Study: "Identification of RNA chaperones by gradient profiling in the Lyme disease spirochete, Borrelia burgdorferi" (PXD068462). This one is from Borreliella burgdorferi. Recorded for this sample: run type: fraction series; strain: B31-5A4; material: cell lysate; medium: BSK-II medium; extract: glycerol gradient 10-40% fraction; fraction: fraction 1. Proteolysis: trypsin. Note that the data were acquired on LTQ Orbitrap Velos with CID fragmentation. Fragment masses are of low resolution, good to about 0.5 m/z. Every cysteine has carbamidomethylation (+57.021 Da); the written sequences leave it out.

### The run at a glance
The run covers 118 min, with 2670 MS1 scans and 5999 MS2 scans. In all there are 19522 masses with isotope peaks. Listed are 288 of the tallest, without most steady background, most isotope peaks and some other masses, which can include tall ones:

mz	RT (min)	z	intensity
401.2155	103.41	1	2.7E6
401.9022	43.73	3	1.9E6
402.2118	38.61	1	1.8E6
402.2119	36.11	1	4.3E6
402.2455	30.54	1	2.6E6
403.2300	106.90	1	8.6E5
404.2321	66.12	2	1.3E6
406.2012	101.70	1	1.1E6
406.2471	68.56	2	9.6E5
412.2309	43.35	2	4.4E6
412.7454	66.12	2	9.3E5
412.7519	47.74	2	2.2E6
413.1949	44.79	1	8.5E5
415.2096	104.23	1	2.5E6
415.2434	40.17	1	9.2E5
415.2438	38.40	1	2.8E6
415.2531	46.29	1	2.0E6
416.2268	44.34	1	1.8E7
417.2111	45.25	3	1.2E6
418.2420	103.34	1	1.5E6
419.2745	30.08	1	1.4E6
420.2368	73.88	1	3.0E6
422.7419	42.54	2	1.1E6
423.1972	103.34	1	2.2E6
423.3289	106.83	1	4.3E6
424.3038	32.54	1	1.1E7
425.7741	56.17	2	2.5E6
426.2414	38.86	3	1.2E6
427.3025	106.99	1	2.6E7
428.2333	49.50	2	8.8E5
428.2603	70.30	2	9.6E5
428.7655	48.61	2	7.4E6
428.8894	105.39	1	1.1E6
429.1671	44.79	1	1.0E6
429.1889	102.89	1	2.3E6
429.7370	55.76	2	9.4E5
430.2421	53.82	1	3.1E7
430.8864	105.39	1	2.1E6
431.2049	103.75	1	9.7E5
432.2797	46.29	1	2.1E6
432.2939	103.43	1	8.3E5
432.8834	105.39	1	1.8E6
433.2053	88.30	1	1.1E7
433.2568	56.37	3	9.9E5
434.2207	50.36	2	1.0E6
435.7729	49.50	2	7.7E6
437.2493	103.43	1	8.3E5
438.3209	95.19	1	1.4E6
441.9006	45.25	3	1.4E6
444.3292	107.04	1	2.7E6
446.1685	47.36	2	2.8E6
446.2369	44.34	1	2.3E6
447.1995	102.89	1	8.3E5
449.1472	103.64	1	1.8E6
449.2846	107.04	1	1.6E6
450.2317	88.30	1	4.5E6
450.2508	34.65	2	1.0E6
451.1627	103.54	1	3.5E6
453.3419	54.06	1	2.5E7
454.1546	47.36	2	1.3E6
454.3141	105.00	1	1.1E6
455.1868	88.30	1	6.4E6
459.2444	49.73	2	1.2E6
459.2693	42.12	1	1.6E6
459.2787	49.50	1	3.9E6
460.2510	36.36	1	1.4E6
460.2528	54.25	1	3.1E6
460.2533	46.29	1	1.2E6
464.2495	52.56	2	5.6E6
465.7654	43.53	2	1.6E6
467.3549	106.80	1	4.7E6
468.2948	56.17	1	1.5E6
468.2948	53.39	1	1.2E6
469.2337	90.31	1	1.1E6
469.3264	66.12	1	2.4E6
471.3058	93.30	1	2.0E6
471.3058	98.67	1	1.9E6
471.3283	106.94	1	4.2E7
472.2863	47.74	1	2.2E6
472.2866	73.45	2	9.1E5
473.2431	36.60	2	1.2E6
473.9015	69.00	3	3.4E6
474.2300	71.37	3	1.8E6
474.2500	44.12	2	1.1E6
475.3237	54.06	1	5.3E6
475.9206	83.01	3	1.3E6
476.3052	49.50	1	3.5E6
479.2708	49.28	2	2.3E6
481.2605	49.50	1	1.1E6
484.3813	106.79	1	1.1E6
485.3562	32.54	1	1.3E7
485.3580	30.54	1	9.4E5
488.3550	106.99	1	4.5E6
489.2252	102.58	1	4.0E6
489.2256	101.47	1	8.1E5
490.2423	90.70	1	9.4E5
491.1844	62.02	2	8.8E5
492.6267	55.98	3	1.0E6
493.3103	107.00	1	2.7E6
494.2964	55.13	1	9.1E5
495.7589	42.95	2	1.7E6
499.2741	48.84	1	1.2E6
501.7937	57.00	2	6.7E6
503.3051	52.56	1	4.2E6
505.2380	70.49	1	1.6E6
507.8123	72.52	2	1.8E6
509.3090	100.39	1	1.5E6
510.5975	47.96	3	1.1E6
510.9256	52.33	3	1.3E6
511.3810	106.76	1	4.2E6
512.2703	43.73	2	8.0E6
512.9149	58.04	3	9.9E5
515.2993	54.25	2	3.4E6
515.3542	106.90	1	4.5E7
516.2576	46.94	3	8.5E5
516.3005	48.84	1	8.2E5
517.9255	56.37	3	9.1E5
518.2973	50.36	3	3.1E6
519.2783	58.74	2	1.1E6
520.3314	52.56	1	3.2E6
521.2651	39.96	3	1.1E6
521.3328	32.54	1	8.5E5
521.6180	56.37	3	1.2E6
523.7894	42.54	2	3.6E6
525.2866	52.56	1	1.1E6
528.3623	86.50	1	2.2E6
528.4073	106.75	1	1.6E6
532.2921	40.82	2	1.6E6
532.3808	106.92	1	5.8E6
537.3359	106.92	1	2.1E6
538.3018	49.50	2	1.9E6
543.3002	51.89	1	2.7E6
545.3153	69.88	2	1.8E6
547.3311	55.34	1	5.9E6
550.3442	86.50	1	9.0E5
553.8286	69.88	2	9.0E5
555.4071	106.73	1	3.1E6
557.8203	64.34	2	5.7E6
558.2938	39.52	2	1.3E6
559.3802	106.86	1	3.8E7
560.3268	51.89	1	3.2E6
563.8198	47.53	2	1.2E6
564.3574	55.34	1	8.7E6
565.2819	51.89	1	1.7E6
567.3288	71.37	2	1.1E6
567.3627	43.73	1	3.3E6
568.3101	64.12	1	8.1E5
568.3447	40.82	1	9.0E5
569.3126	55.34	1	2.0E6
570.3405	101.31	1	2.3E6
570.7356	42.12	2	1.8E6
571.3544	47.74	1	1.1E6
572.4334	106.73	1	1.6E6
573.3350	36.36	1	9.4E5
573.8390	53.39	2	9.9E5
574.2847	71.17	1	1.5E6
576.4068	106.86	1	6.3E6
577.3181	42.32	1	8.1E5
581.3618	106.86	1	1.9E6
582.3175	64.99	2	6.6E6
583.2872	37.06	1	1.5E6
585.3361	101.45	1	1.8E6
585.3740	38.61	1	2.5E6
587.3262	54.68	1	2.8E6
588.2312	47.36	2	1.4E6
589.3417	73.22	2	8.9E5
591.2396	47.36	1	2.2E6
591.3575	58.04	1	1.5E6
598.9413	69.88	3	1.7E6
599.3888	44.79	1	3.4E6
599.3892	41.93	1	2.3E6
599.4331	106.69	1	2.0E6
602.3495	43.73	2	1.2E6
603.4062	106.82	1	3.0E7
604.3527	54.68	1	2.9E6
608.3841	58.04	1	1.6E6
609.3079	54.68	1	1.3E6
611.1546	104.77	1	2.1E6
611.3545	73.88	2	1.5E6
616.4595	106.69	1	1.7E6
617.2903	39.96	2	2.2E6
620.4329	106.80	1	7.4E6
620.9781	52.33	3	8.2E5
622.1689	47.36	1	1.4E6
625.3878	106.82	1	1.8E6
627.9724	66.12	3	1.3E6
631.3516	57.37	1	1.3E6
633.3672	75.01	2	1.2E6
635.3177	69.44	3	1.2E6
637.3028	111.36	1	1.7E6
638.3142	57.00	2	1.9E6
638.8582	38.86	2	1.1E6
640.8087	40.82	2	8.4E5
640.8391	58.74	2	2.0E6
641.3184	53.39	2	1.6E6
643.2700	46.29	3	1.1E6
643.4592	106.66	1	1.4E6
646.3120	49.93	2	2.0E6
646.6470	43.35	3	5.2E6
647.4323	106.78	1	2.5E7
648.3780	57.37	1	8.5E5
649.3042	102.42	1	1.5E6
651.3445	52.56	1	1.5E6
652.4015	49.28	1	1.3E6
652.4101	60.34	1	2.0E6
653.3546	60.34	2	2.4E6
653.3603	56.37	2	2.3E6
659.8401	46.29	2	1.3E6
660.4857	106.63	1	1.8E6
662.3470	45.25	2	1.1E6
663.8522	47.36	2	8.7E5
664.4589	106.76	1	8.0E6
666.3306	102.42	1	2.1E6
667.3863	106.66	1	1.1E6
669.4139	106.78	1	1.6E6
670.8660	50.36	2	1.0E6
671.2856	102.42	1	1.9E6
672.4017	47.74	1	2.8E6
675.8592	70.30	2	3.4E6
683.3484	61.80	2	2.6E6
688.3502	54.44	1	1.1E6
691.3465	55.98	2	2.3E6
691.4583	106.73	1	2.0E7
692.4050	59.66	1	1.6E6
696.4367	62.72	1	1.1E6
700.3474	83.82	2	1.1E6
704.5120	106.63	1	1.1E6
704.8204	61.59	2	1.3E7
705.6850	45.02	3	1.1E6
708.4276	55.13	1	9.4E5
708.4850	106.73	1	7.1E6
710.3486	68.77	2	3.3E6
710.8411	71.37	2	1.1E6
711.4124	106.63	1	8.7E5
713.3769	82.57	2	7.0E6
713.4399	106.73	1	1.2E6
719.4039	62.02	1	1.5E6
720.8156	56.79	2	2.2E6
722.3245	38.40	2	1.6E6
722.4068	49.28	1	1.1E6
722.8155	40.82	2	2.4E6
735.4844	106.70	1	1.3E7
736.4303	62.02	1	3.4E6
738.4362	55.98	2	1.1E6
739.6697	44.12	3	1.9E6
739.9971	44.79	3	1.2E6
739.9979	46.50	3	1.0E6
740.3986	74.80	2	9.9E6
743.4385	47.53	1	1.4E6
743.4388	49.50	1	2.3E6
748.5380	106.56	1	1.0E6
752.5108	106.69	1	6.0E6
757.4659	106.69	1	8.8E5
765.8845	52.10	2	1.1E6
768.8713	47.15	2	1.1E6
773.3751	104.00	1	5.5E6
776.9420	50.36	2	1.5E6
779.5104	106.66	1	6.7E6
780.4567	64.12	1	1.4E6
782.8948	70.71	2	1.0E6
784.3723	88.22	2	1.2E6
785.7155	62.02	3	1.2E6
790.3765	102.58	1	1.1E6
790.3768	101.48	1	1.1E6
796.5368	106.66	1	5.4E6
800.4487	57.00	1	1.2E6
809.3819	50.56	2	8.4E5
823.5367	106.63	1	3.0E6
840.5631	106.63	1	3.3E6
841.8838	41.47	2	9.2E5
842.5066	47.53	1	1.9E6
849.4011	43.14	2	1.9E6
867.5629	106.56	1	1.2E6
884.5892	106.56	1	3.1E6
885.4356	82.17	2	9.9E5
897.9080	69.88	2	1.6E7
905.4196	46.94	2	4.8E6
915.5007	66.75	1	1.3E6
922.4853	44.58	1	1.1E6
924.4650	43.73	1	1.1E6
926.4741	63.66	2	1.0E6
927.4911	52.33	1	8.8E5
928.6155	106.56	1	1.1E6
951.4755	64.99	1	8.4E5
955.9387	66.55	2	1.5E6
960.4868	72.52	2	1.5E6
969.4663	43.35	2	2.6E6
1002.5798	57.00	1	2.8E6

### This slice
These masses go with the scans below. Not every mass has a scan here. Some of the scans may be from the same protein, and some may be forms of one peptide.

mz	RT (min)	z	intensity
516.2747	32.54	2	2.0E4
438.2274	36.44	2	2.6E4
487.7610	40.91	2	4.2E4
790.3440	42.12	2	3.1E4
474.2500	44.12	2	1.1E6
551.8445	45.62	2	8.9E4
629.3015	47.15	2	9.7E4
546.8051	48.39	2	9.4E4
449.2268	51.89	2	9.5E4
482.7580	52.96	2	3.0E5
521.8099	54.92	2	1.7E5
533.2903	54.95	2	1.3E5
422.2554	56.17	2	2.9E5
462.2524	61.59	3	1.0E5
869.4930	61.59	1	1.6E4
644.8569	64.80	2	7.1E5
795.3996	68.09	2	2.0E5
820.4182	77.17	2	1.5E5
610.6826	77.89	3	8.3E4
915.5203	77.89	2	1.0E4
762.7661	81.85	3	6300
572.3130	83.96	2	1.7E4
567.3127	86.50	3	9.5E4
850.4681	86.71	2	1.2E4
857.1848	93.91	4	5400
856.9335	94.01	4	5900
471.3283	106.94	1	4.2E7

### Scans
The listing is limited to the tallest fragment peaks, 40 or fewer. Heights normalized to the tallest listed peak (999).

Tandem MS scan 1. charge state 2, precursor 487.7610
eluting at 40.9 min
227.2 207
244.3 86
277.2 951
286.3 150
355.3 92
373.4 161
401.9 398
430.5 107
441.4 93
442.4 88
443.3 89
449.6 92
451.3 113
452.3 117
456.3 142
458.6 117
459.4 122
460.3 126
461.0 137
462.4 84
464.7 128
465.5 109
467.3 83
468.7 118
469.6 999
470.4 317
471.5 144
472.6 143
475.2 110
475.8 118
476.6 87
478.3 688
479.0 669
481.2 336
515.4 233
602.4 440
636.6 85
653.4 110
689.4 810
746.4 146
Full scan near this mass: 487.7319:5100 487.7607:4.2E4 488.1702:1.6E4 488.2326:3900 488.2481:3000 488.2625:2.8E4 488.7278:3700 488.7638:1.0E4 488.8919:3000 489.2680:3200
Peak labels: 689.4 [y7] | 478.3 [precursor-H2O++] | 602.4 [y6] | 401.9 [y8++] | 515.4 [y5] | 286.3 [b3] | 460.3 [b5] | 459.4 [y9++]
Leading candidate: GDISSPIASK
Conf.: 99%
Source protein: Basic membrane protein (BB_0108, O51135)

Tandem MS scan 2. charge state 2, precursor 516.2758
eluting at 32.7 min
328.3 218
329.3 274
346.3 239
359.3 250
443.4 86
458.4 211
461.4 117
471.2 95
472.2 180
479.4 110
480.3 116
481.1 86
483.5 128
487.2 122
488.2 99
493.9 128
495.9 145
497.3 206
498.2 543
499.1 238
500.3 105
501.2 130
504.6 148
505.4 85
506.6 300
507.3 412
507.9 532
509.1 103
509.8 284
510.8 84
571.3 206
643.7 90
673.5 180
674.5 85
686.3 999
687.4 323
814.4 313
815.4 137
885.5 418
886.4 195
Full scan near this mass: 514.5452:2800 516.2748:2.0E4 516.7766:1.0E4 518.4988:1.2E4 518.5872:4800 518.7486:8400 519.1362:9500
Peak labels: 686.3 [b6] | 885.5 [b8] | 507.3 [precursor-H2O++] | 687.4 [b6 13C] | 814.4 [b7] | 359.3 [b3] | 346.3 [y3] | 328.3 [y3-H2O or y6-H2O++] | 458.4 [b4] | 571.3 [b5] | 886.4 [b8 13C] | 673.5 [y6] | 815.4 [b7 13C] | 461.4 [y4] | 674.5 [y6 13C]
Leading candidate: RSDVLDQAK
Conf.: 99%
Source protein: Basic membrane protein (BB_0108, O51135)

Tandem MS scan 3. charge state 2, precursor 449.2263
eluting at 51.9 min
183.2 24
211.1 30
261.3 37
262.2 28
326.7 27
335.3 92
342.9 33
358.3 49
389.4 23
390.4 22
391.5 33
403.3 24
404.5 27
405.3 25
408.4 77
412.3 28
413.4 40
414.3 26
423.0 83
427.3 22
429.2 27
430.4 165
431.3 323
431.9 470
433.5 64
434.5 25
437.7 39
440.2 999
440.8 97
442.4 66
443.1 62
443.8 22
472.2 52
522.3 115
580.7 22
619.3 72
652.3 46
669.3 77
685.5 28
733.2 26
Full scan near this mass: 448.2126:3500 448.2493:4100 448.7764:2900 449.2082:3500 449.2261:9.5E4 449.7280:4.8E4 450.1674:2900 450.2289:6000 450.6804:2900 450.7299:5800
Peak labels: 440.2 [precursor-H2O++] | 522.3 [y4] | 335.3 [y5++] | 408.4 [y3] | 669.3 [y5] | 619.3 [b5-H2O] | 472.2 [b4-H2O] | 358.3 [b3-H2O] | 261.3 [y2] | 211.1 [b2-H2O]
Leading candidate: EVFNFNK
Conf.: 85%
Source protein: Basic membrane protein (BB_0108, O51135)

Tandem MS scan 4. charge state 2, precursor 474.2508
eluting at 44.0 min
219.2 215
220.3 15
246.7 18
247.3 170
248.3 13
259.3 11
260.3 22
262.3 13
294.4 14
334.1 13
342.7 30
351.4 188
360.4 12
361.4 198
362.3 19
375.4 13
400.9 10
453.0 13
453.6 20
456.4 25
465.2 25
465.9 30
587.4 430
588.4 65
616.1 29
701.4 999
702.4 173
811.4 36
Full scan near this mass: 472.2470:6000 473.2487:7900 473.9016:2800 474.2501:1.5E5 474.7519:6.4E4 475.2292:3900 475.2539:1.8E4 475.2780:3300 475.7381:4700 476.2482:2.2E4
Peak labels: 701.4 [y6] | 587.4 [y5] | 219.2 [a2] | 361.4 [b3] | 351.4 [y6++] | 702.4 [y6 13C] | 247.3 [b2] | 588.4 [y5 13C] | 362.3 [b3 13C] | 375.4 [y3] | 262.3 [y2]
Leading candidate: FVNPDISR
Conf.: 98%
Source protein: Basic membrane protein (BB_0108, O51135)

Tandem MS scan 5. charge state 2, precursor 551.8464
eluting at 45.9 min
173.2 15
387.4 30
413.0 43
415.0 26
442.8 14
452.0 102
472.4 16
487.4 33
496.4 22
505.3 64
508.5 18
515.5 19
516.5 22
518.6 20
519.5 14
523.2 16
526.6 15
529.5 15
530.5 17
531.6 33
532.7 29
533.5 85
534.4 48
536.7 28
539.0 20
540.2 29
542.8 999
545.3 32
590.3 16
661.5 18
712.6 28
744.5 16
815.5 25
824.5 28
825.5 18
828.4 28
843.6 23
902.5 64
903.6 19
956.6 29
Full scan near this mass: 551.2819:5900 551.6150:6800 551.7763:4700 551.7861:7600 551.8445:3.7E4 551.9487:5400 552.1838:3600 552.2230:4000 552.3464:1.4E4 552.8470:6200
Peak labels: 542.8 [precursor-H2O++] | 452.0 [y8++] | 902.5 [y8] | 956.6 [b9] | 843.6 [b8] | 903.6 [y8 13C]
Leading candidate: SLSSQKLVLK
Conf.: 99%
Source protein: Basic membrane protein (BB_0108, O51135)

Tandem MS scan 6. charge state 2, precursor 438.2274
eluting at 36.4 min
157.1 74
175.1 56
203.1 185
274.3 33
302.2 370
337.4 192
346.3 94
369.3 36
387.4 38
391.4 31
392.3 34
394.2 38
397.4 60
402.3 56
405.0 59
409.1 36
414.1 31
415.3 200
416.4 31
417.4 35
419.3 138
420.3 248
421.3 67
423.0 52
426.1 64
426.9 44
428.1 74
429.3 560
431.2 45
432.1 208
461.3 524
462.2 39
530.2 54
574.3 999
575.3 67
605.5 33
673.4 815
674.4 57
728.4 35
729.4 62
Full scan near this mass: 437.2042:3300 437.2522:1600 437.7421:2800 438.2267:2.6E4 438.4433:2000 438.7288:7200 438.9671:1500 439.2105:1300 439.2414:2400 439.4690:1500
Compared with scan 2, this peptide measures about 156.10 Da lighter. Shared peaks include that scan's y3, y4 and y6. Shifted by that mass: scan 2's b3 to 203.1 (b2 here), b4 to 302.2 (b3 here), b5 to 415.3 (b4 here), b6 to 530.2 (b5 here), b8 to 729.4 (b7 here).
Peak labels: 574.3 [y5] | 673.4 [y6] | 429.3 [precursor-H2O++] | 461.3 [y4] | 302.2 [b3] | 415.3 [b4] | 337.4 [y6++] | 203.1 [b2] | 346.3 [y3] | 575.3 [y5 13C] | 729.4 [b7] | 674.4 [y6 13C] | 175.1 [a2] | 530.2 [b5] | 462.2 [y4 13C] | 274.3 [a3] | 416.4 [b4 13C]
Leading candidate: SDVLDQAK
Conf.: 99%
Source protein: Basic membrane protein (BB_0108, O51135)

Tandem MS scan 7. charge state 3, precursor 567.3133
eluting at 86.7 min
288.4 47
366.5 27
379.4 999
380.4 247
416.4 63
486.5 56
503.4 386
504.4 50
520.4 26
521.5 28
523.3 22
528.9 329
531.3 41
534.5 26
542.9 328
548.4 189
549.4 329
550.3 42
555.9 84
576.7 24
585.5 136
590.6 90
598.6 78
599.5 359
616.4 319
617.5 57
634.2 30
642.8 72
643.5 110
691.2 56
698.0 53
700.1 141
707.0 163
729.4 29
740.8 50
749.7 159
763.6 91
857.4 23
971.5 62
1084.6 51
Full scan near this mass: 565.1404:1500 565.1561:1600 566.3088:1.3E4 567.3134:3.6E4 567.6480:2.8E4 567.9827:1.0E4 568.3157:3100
Peak labels: 503.4 [y4] | 599.5 [b11++] | 542.9 [b10++] | 616.4 [y5] | 707.0 [b13++] | 749.7 [y13++] | 700.1 [y12++] | 643.5 [y11++] | 763.6 [b14++] | 590.6 [b11-H2O++] | 642.8 [b12++] | 416.4 [y3] | 971.5 [b9] | 617.5 [y5 13C] | 698.0 [b13-H2O++] | 1084.6 [b10] | 504.4 [y4 13C] | 288.4 [y2] | 857.4 [b8]
Leading candidate: SDVLDQAKNILSQIR
Conf.: 99%
Source protein: Basic membrane protein (BB_0108, O51135)

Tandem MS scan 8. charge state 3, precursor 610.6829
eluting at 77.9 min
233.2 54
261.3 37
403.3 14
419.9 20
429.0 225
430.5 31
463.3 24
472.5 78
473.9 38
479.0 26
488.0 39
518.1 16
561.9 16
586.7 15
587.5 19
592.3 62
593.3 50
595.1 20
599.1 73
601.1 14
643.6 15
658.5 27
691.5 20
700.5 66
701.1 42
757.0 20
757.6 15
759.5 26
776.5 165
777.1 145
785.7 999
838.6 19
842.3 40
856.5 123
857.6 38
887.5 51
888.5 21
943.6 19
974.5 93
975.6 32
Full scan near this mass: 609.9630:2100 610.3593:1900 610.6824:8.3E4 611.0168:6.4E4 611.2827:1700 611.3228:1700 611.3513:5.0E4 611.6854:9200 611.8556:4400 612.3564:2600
Peak labels: 785.7 [y15++] | 429.0 [y8++] | 776.5 [y15-H2O++] | 856.5 [y8] | 974.5 [b9] | 700.5 [y13++] | 233.2 [a2] | 887.5 [b8] | 488.0 [b9++] | 857.6 [y8 13C] | 261.3 [b2] | 975.6 [b9 13C] | 658.5 [y6] | 759.5 [y7] | 463.3 [y9-H2O++] | 888.5 [b8 13C] | 691.5 [y13-H2O++] | 419.9 [y8-H2O++] | 943.6 [y9]
Leading candidate: FLGLNDKVSPTADLIVK
Conf.: 99%
Source protein: Basic membrane protein (BB_0108, O51135)

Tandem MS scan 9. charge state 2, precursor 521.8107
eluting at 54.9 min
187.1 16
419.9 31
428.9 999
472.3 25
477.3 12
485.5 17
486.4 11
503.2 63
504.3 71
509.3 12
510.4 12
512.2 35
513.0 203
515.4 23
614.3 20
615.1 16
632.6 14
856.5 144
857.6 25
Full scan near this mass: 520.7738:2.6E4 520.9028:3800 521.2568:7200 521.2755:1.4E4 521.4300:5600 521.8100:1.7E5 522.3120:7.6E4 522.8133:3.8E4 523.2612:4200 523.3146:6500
Relative to scan 8, the neutral mass is about 787.42 Da lighter. Recurring here: scan 8's y8 and y8++. Shifted by that mass: scan 8's b9 to 187.1 (b2 here).
Peak labels: 428.9 [y8++] | 513.0 [precursor-H2O++] | 856.5 [y8] | 419.9 [y8-H2O++] | 472.3 [y4] | 857.6 [y8 13C] | 187.1 [b2]
Leading candidate: VSPTADLIVK
Conf.: 60%
Source protein: Basic membrane protein (BB_0108, O51135), if the peptide is right

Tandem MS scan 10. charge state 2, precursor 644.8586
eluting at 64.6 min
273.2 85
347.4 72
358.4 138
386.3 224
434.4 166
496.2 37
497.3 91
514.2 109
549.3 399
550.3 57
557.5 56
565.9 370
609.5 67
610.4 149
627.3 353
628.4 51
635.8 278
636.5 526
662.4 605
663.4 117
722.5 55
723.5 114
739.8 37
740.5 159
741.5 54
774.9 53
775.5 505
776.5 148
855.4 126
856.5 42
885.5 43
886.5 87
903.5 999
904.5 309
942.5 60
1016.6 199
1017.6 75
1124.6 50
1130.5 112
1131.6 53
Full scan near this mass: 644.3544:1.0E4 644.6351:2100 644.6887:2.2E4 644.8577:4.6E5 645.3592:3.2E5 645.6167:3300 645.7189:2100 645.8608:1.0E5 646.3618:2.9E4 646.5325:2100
Peak labels: 903.5 [y8] | 662.4 [y6] | 775.5 [y7] | 549.3 [y5] | 565.9 [y10++] | 627.3 [b6] | 904.5 [y8 13C] | 635.8 [precursor-H2O++] | 386.3 [b4] | 1016.6 [y9] | 434.4 [y4] | 740.5 [b7] | 610.4 [b6-NH3] | 776.5 [y7 13C] | 358.4 [a4] | 855.4 [b8] | 663.4 [y6 13C] | 723.5 [b7-NH3] | 1130.5 [y10] | 514.2 [b5] | 497.3 [b5-NH3] | 886.5 [y8-NH3] | 273.2 [b3] | 1017.6 [y9 13C] | 347.4 [y3] | 609.5 [b6-H2O] | 942.5 [b9] | 550.3 [y5 13C] | 722.5 [b7-H2O] | 741.5 [b7 13C] | 1131.6 [y10 13C] | 628.4 [b6 13C] | 1124.6 [b11-H2O] | 885.5 [y8-H2O] | 856.5 [b8 13C] | 496.2 [b5-H2O]
Leading candidate: SANIQILDSSLK
Conf.: 99%
Source protein: Basic membrane protein (BB_0108, O51135)

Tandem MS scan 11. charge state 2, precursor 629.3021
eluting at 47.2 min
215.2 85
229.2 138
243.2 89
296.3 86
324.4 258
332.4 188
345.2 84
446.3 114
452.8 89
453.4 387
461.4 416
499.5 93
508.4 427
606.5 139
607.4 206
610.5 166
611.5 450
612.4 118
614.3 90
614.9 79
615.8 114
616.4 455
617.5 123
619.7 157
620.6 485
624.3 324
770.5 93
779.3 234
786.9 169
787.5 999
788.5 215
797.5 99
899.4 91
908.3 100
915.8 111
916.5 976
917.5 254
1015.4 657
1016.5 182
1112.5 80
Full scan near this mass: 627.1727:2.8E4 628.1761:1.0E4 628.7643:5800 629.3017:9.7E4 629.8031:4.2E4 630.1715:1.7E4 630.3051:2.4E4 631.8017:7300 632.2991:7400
Peak labels: 787.5 [y6] | 916.5 [y7] | 1015.4 [y8] | 620.6 [precursor-H2O++] | 616.4 [b5-H2O] | 508.4 [y8++] | 461.4 [y4] | 453.4 [b4-H2O] | 624.3 [y5] | 324.4 [b3-H2O] | 917.5 [y7 13C] | 779.3 [b6-H2O] | 788.5 [y6 13C] | 607.4 [y5-NH3] | 332.4 [y3] | 1016.5 [y8 13C] | 606.5 [a5 or y5-H2O] | 617.5 [b5-H2O 13C] | 797.5 [b6] | 770.5 [y6-NH3] | 899.4 [y7-NH3] | 243.2 [b2] | 215.2 [a2]
Leading candidate: EIVEYYEANK
Conf.: 99%
Source protein: Basic membrane protein (BB_0108, O51135)

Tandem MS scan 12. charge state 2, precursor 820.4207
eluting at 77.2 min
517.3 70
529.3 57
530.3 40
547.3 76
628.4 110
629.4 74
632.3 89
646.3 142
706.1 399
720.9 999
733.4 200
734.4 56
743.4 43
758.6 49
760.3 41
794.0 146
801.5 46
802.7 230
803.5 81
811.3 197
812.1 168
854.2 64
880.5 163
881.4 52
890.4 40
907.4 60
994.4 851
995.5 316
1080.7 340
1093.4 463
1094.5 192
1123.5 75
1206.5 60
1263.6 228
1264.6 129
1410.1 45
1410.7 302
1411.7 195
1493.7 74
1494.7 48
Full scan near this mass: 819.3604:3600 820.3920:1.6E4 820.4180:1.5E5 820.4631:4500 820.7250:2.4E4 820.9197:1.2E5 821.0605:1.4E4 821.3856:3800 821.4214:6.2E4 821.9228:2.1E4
Peak labels: 994.4 [y8] | 1093.4 [y9] | 706.1 [y12++] | 995.5 [y8 13C] | 1410.7 [y12] | 1263.6 [y11] | 733.4 [y6] | 811.3 [precursor-H2O++] | 1411.7 [y12 13C] | 1094.5 [y9 13C] | 880.5 [y7] | 646.3 [b6] | 1264.6 [y11 13C] | 628.4 [b6-H2O] | 632.3 [y5] | 547.3 [b5] | 1123.5 [b10] | 1493.7 [b13] | 517.3 [y4] | 1206.5 [y10] | 907.4 [b8] | 529.3 [b5-H2O] | 734.4 [y6 13C] | 881.4 [y7 13C] | 1494.7 [b13 13C] | 743.4 [b7-NH3] | 760.3 [b7] | 890.4 [b8-NH3]
Leading candidate: TQFGLVNFTDEQIK
Conf.: 99%
Source protein: Basic membrane protein (BB_0108, O51135)

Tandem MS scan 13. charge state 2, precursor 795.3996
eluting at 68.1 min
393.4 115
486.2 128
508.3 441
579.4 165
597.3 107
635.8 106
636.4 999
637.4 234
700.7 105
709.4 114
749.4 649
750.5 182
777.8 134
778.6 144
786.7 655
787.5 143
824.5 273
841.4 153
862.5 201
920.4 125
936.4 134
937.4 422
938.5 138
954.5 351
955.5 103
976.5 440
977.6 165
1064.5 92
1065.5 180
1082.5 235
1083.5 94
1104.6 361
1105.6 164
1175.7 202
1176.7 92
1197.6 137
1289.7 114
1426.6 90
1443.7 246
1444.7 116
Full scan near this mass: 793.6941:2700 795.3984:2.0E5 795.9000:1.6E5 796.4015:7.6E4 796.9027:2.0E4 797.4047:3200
Peak labels: 636.4 [y6] | 786.7 [precursor-H2O++] | 749.4 [y7] | 508.3 [y4] | 976.5 [y9] | 937.4 [b9-NH3] | 1104.6 [y10] | 954.5 [b9] | 824.5 [b8-NH3] | 1443.7 [b14] | 1082.5 [b11] | 637.4 [y6 13C] | 1175.7 [y11] | 862.5 [y8] | 750.5 [y7 13C] | 1065.5 [b11-NH3] | 977.6 [y9 13C] | 579.4 [y5] | 1105.6 [y10 13C] | 841.4 [b8] | 938.5 [b9-NH3 13C] | 1197.6 [b12] | 936.4 [b9-H2O] | 486.2 [b5] | 1444.7 [b14 13C] | 393.4 [y3] | 1289.7 [y12] | 709.4 [y13++] | 597.3 [b6-NH3] | 955.5 [b9 13C] | 1083.5 [b11 13C] | 1176.7 [y11 13C] | 1064.5 [b11-H2O] | 1426.6 [b14-NH3]
Leading candidate: GDQNAQNLLGADFVK
Conf.: 99%
Source protein: Basic membrane protein (BB_0108, O51135)

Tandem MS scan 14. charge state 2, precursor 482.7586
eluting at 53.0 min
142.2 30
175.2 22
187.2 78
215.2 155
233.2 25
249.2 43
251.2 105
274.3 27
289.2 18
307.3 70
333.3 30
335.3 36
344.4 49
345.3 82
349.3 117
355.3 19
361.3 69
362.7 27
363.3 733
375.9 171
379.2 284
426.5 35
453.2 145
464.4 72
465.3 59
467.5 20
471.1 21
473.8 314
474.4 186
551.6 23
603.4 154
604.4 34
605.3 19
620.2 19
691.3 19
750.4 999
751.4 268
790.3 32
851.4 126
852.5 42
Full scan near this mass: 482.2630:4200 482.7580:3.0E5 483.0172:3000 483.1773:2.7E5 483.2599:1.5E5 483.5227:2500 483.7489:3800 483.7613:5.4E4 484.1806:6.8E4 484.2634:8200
Peak labels: 750.4 [y6] | 473.8 [precursor-H2O++] | 751.4 [y6 13C] | 474.4 [y4] | 375.9 [y6++] | 215.2 [b2] | 603.4 [y5] | 851.4 [y7] | 345.3 [y3] | 187.2 [a2] | 852.5 [y7 13C] | 426.5 [y7++] | 604.4 [y5 13C] | 790.3 [b7] | 274.3 [y2] | 175.2 [y1] | 691.3 [b6]
Leading candidate: ITFEEAVR
Conf.: 99%
Source protein: Basic membrane protein (BB_0108, O51135)

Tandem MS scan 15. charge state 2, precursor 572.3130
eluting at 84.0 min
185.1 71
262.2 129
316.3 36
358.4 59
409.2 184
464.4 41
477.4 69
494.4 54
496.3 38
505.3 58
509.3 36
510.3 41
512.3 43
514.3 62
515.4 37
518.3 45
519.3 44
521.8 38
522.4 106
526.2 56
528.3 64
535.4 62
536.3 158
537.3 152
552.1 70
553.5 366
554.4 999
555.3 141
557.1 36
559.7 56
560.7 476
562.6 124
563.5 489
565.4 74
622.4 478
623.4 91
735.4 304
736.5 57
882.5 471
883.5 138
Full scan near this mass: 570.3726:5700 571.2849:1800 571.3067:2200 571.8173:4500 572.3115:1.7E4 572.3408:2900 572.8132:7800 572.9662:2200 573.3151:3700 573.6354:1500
Peak labels: 563.5 [precursor-H2O++] | 622.4 [y6] | 882.5 [y8] | 735.4 [y7] | 409.2 [b3] | 883.5 [y8 13C] | 262.2 [b2] | 522.4 [b4] | 623.4 [y6 13C] | 565.4 [y5] | 505.3 [b4-NH3] | 736.5 [y7 13C] | 494.4 [a4] | 464.4 [y4]
Leading candidate: FNFLGTGFIK
Conf.: 99%
Source protein: DUF3996 domain-containing protein (BB_0405, O51366)

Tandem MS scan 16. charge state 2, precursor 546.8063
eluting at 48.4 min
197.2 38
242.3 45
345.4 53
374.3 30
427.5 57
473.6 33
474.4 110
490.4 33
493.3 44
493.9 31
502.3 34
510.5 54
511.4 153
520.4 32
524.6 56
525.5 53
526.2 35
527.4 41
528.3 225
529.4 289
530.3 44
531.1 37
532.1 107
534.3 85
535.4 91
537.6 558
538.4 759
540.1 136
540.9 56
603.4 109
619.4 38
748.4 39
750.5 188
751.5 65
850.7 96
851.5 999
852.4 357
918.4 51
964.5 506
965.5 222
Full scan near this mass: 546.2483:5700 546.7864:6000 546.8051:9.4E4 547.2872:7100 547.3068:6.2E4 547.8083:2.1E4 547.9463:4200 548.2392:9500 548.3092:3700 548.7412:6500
Compared with scan 14, this peptide measures about 128.10 Da heavier. Shared peaks include scan 14's y3, y4, y5, y6 and y7. Shifted by that mass: scan 14's b7 to 918.4 (b8 here).
Peak labels: 851.5 [y7] | 537.6 [precursor-H2O++] | 964.5 [y8] | 852.4 [y7 13C] | 965.5 [y8 13C] | 750.5 [y6] | 474.4 [y4] | 603.4 [y5] | 751.5 [y6 13C] | 345.4 [y3] | 918.4 [b8] | 242.3 [b2] | 748.4 [b6] | 619.4 [b5] | 490.4 [b4]
Leading candidate: KITFEEAVR
Conf.: 99%
Source protein: Basic membrane protein (BB_0108, O51135)

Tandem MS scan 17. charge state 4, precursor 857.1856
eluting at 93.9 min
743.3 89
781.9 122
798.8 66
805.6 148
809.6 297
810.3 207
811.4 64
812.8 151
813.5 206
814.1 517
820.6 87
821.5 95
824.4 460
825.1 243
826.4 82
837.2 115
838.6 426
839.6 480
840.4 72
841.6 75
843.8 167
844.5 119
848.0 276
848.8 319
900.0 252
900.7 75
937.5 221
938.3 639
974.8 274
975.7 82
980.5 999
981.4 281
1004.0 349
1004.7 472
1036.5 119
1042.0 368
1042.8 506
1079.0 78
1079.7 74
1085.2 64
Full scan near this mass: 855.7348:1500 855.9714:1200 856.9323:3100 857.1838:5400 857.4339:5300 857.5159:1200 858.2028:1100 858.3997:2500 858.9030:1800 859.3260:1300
Peak labels: 980.5 [y27+++] | 824.4 [y23+++ or b8-NH3] | 1042.0 [y29+++] | 1004.0 [y28+++] | 937.5 [b9-NH3 or y26+++] | 743.3 [y20+++]
Leading candidate: GDQNAQNLLGADFVKEVFNFNKGDISSPIASK via the M+2 peak
Conf.: 50%
Other candidates: GDQNAQN[+0.9840]LLGADFVKEVFNFNKGDISSPIASK via the M+1 peak, 10%; GDQN[+0.9840]AQNLLGADFVKEVFNFNKGDISSPIASK via the M+1 peak, 10%
Source protein: Basic membrane protein (BB_0108, O51135), if the peptide is right

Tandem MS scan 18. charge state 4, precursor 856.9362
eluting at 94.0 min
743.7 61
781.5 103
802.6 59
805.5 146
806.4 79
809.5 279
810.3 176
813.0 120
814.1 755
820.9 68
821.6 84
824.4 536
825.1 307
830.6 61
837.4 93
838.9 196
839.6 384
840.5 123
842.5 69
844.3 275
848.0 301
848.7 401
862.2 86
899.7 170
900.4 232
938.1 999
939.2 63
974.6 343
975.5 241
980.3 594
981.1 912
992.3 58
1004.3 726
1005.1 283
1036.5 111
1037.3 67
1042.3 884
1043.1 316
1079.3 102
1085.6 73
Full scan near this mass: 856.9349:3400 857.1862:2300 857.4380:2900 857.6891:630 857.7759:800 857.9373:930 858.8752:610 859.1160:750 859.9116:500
Peak labels: 980.3 [y27+++] | 824.4 [y23+++ or b8-NH3] | 974.6 [y10] | 975.5 [y10 13C] | 900.4 [b17++ or y9-NH3] | 813.0 [y15++] | 781.5 [y21+++] | 1085.6 [y11-NH3] | 802.6 [y8]
Leading candidate: GDQNAQNLLGADFVKEVFNFNKGDISSPIASK via the M+1 peak
Conf.: 70%
Source protein: Basic membrane protein (BB_0108, O51135), if the peptide is right

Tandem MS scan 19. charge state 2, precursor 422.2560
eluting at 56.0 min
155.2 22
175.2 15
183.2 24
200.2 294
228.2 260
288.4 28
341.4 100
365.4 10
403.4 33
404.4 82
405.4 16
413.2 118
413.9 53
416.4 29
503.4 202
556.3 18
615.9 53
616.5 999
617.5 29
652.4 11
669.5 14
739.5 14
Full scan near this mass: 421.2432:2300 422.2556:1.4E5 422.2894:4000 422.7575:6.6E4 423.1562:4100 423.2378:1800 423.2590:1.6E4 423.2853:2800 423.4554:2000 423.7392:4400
Compared with scan 7, the neutral mass is about 856.42 Da lighter. The peaks in common include that scan's y2, y3, y4 and y5. Moved by the same mass: scan 7's b10 to 228.2 (b2 here).
Peak labels: 616.5 [y5] | 200.2 [a2] | 228.2 [b2] | 503.4 [y4] | 413.2 [precursor-H2O++] | 341.4 [b3] | 416.4 [y3] | 617.5 [y5 13C] | 288.4 [y2] | 556.3 [b5] | 175.2 [y1] | 669.5 [b6] | 652.4 [b6-NH3]
Leading candidate: NILSQIR
Conf.: 99%
Source protein: Basic membrane protein (BB_0108, O51135)

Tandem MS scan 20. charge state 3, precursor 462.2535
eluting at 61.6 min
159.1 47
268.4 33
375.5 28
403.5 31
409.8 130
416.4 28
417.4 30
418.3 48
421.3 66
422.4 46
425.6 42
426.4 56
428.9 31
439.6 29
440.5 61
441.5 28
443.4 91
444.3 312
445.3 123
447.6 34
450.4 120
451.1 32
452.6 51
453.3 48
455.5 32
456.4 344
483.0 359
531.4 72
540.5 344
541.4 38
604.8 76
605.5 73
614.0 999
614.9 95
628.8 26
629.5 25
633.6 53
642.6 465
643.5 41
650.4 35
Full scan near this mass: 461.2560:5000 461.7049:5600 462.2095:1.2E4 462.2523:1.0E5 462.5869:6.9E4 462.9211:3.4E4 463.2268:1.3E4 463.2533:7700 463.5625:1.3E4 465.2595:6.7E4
Peak labels: 614.0 [y10++] | 642.6 [y11++] | 483.0 [y8++] | 456.4 [precursor-H2O+++] | 540.5 [y9++] | 409.8 [y10+++] | 421.3 [b4] | 159.1 [b2] | 650.4 [y5] | 375.5 [y6++]
Leading candidate: TGFDSKVDIFKK
Conf.: 99%
Source protein: Basic membrane protein (BB_0108, O51135)

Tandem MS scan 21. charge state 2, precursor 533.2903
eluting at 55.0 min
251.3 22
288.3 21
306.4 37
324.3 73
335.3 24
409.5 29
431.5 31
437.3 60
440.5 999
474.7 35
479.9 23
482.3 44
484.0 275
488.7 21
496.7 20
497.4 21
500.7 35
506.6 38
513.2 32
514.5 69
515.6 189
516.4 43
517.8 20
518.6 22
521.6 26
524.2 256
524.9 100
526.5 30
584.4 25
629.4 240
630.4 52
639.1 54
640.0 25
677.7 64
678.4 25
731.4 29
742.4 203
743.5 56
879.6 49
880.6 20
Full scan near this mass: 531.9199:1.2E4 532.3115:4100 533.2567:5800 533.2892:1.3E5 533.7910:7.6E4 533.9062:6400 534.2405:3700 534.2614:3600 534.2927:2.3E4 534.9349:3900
Peak labels: 440.5 [y7++] | 484.0 [y8++] | 524.2 [precursor-H2O++] | 629.4 [y5] | 742.4 [y6] | 324.3 [b3] | 437.3 [b4] | 743.5 [y6 13C] | 630.4 [y5 13C] | 879.6 [y7] | 482.3 [y4] | 731.4 [b6] | 584.4 [b5] | 335.3 [y3] | 880.6 [y7 13C]
Leading candidate: VSHIFFSTK
Conf.: 99%
Source protein: Basic membrane protein (BB_0108, O51135)

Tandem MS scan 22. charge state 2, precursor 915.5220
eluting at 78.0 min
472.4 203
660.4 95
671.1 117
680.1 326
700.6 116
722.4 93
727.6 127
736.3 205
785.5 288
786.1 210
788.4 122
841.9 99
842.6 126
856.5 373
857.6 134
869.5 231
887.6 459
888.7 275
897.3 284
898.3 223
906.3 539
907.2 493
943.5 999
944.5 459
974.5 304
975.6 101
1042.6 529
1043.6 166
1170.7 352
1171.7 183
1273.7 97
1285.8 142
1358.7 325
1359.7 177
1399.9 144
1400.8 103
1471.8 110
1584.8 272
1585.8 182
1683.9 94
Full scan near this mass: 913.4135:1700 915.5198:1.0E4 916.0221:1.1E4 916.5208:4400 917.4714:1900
The same neutral mass as scan 8, in a different charge state and at about the same time. Recurring here: that scan's b8, b9, y8, y9, y13++ and y15++.
Peak labels: 943.5 [y9] | 906.3 [precursor-H2O++] | 1042.6 [y10] | 887.6 [b8] | 944.5 [y9 13C] | 856.5 [y8] | 1170.7 [y11] | 680.1 [b13++] | 1358.7 [b13] | 974.5 [b9] | 785.5 [y15++] | 888.7 [b8 13C] | 1584.8 [b15] | 869.5 [b8-H2O] | 472.4 [y4] | 1171.7 [y11 13C] | 1585.8 [b15 13C] | 1359.7 [b13 13C] | 1043.6 [y10 13C] | 1399.9 [y13] | 1285.8 [y12] | 857.6 [y8 13C] | 788.4 [b7] | 700.6 [y13++] | 1471.8 [b14] | 1400.8 [y13 13C] | 975.6 [b9 13C] | 660.4 [b6] | 1683.9 [b16]
Leading candidate: FLGLNDKVSPTADLIVK
Conf.: 99%
Source protein: Basic membrane protein (BB_0108, O51135)

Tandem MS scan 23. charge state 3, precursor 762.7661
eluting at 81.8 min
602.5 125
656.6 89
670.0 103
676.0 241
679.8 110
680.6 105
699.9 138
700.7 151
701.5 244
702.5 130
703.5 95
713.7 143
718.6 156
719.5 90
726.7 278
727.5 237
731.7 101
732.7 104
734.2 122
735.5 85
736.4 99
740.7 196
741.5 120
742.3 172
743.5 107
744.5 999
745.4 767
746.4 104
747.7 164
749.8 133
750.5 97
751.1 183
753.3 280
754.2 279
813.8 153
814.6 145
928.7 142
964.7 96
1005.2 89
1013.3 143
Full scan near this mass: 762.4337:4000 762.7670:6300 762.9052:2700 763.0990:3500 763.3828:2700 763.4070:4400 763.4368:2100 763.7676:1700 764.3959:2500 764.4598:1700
Peak labels: 701.5 [y6] | 813.8 [y15++] | 1013.3 [y19++] | 699.9 [y13++] | 749.8 [y14++] | 702.5 [y6 13C] | 602.5 [y5] | 679.8 [b13++] | 736.4 [b14++] | 656.6 [y12++]
Leading candidate: FLGLNDKVSPTADLIVKDAIR via the M+1 peak
Conf.: 85%
Other candidates: FLGLN[+0.9840]DKVSPTADLIVKDAIR, 5%
Source protein: Basic membrane protein (BB_0108, O51135)

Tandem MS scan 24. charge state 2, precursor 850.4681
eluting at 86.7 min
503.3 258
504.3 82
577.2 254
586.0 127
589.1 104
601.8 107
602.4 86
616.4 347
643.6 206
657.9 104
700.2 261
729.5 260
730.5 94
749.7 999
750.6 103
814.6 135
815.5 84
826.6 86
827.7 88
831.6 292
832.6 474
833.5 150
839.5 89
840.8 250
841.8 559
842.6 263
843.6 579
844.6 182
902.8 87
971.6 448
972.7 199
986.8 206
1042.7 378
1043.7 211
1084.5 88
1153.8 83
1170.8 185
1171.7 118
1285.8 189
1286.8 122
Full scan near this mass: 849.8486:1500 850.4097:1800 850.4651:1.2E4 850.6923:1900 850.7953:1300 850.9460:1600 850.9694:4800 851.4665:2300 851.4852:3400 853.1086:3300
The same neutral mass as scan 7, at another charge and at about the same time. The peaks in common include scan 7's b10, y4, y5, y11++, y12++ and y13++.
Peak labels: 749.7 [y13++] | 843.6 [y7] | 841.8 [precursor-H2O++] | 971.6 [y8] | 1042.7 [y9] | 616.4 [y5] | 700.2 [y12++] | 729.5 [y6 or b7] | 503.3 [y4] | 1043.7 [y9 13C] | 643.6 [y11++] | 972.7 [y8 13C] | 1285.8 [y11] | 1170.8 [y10] | 844.6 [y7 13C] | 586.0 [y10++] | 1286.8 [y11 13C] | 1171.7 [y10 13C] | 839.5 [b8-H2O] | 1084.5 [b10] | 504.3 [y4 13C]
Leading candidate: SDVLDQAKNILSQIR
Conf.: 99%
Source protein: Basic membrane protein (BB_0108, O51135)

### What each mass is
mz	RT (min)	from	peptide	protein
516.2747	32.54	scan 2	RSDVLDQAK	Basic membrane protein (O51135)
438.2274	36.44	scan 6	SDVLDQAK	Basic membrane protein (O51135)
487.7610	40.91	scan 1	GDISSPIASK	Basic membrane protein (O51135)
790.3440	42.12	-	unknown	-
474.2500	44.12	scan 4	FVNPDISR	Basic membrane protein (O51135)
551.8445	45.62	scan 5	SLSSQKLVLK	Basic membrane protein (O51135)
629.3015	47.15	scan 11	EIVEYYEANK	Basic membrane protein (O51135)
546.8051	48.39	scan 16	KITFEEAVR	Basic membrane protein (O51135)
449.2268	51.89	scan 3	EVFNFNK	Basic membrane protein (O51135)
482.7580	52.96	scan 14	ITFEEAVR	Basic membrane protein (O51135)
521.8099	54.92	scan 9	VSPTADLIVK (uncertain)	Basic membrane protein (O51135), if the peptide is right
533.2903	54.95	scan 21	VSHIFFSTK	Basic membrane protein (O51135)
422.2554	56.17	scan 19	NILSQIR	Basic membrane protein (O51135)
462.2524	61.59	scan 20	TGFDSKVDIFKK	Basic membrane protein (O51135)
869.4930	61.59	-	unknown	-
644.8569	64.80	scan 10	SANIQILDSSLK	Basic membrane protein (O51135)
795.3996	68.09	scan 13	GDQNAQNLLGADFVK	Basic membrane protein (O51135)
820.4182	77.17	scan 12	TQFGLVNFTDEQIK	Basic membrane protein (O51135)
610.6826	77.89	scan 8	FLGLNDKVSPTADLIVK	Basic membrane protein (O51135)
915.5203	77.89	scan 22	FLGLNDKVSPTADLIVK	Basic membrane protein (O51135)
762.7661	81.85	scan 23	FLGLNDKVSPTADLIVKDAIR via the M+1 peak	Basic membrane protein (O51135)
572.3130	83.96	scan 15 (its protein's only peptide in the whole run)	FNFLGTGFIK	DUF3996 domain-containing protein (O51366) (rests on one peptide)
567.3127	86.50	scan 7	SDVLDQAKNILSQIR	Basic membrane protein (O51135)
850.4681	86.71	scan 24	SDVLDQAKNILSQIR	Basic membrane protein (O51135)
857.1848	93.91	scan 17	GDQNAQNLLGADFVKEVFNFNKGDISSPIASK via the M+2 peak (only a guess)	Basic membrane protein (O51135), if the peptide is right
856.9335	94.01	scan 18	GDQNAQNLLGADFVKEVFNFNKGDISSPIASK via the M+1 peak (uncertain)	Basic membrane protein (O51135), if the peptide is right
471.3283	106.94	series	likely an ethoxylated polymer, in a series with steps of C2H4O	-

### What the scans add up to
- Scans 1, 2, 3, 4, 5, 6, 7, 8, 10, 11, 12, 13, 14, 16, 19, 20, 21, 22, 23 and 24: 18 peptides of Basic membrane protein (BB_0108, O51135). These scans cover residues 38-49, 95-108, 128-137, 153-162, 165-181, 185-200, 203-211, 232-263, 279-299 and 325-336 of its 336 residues. Scans 9, 17 and 18 may belong here too.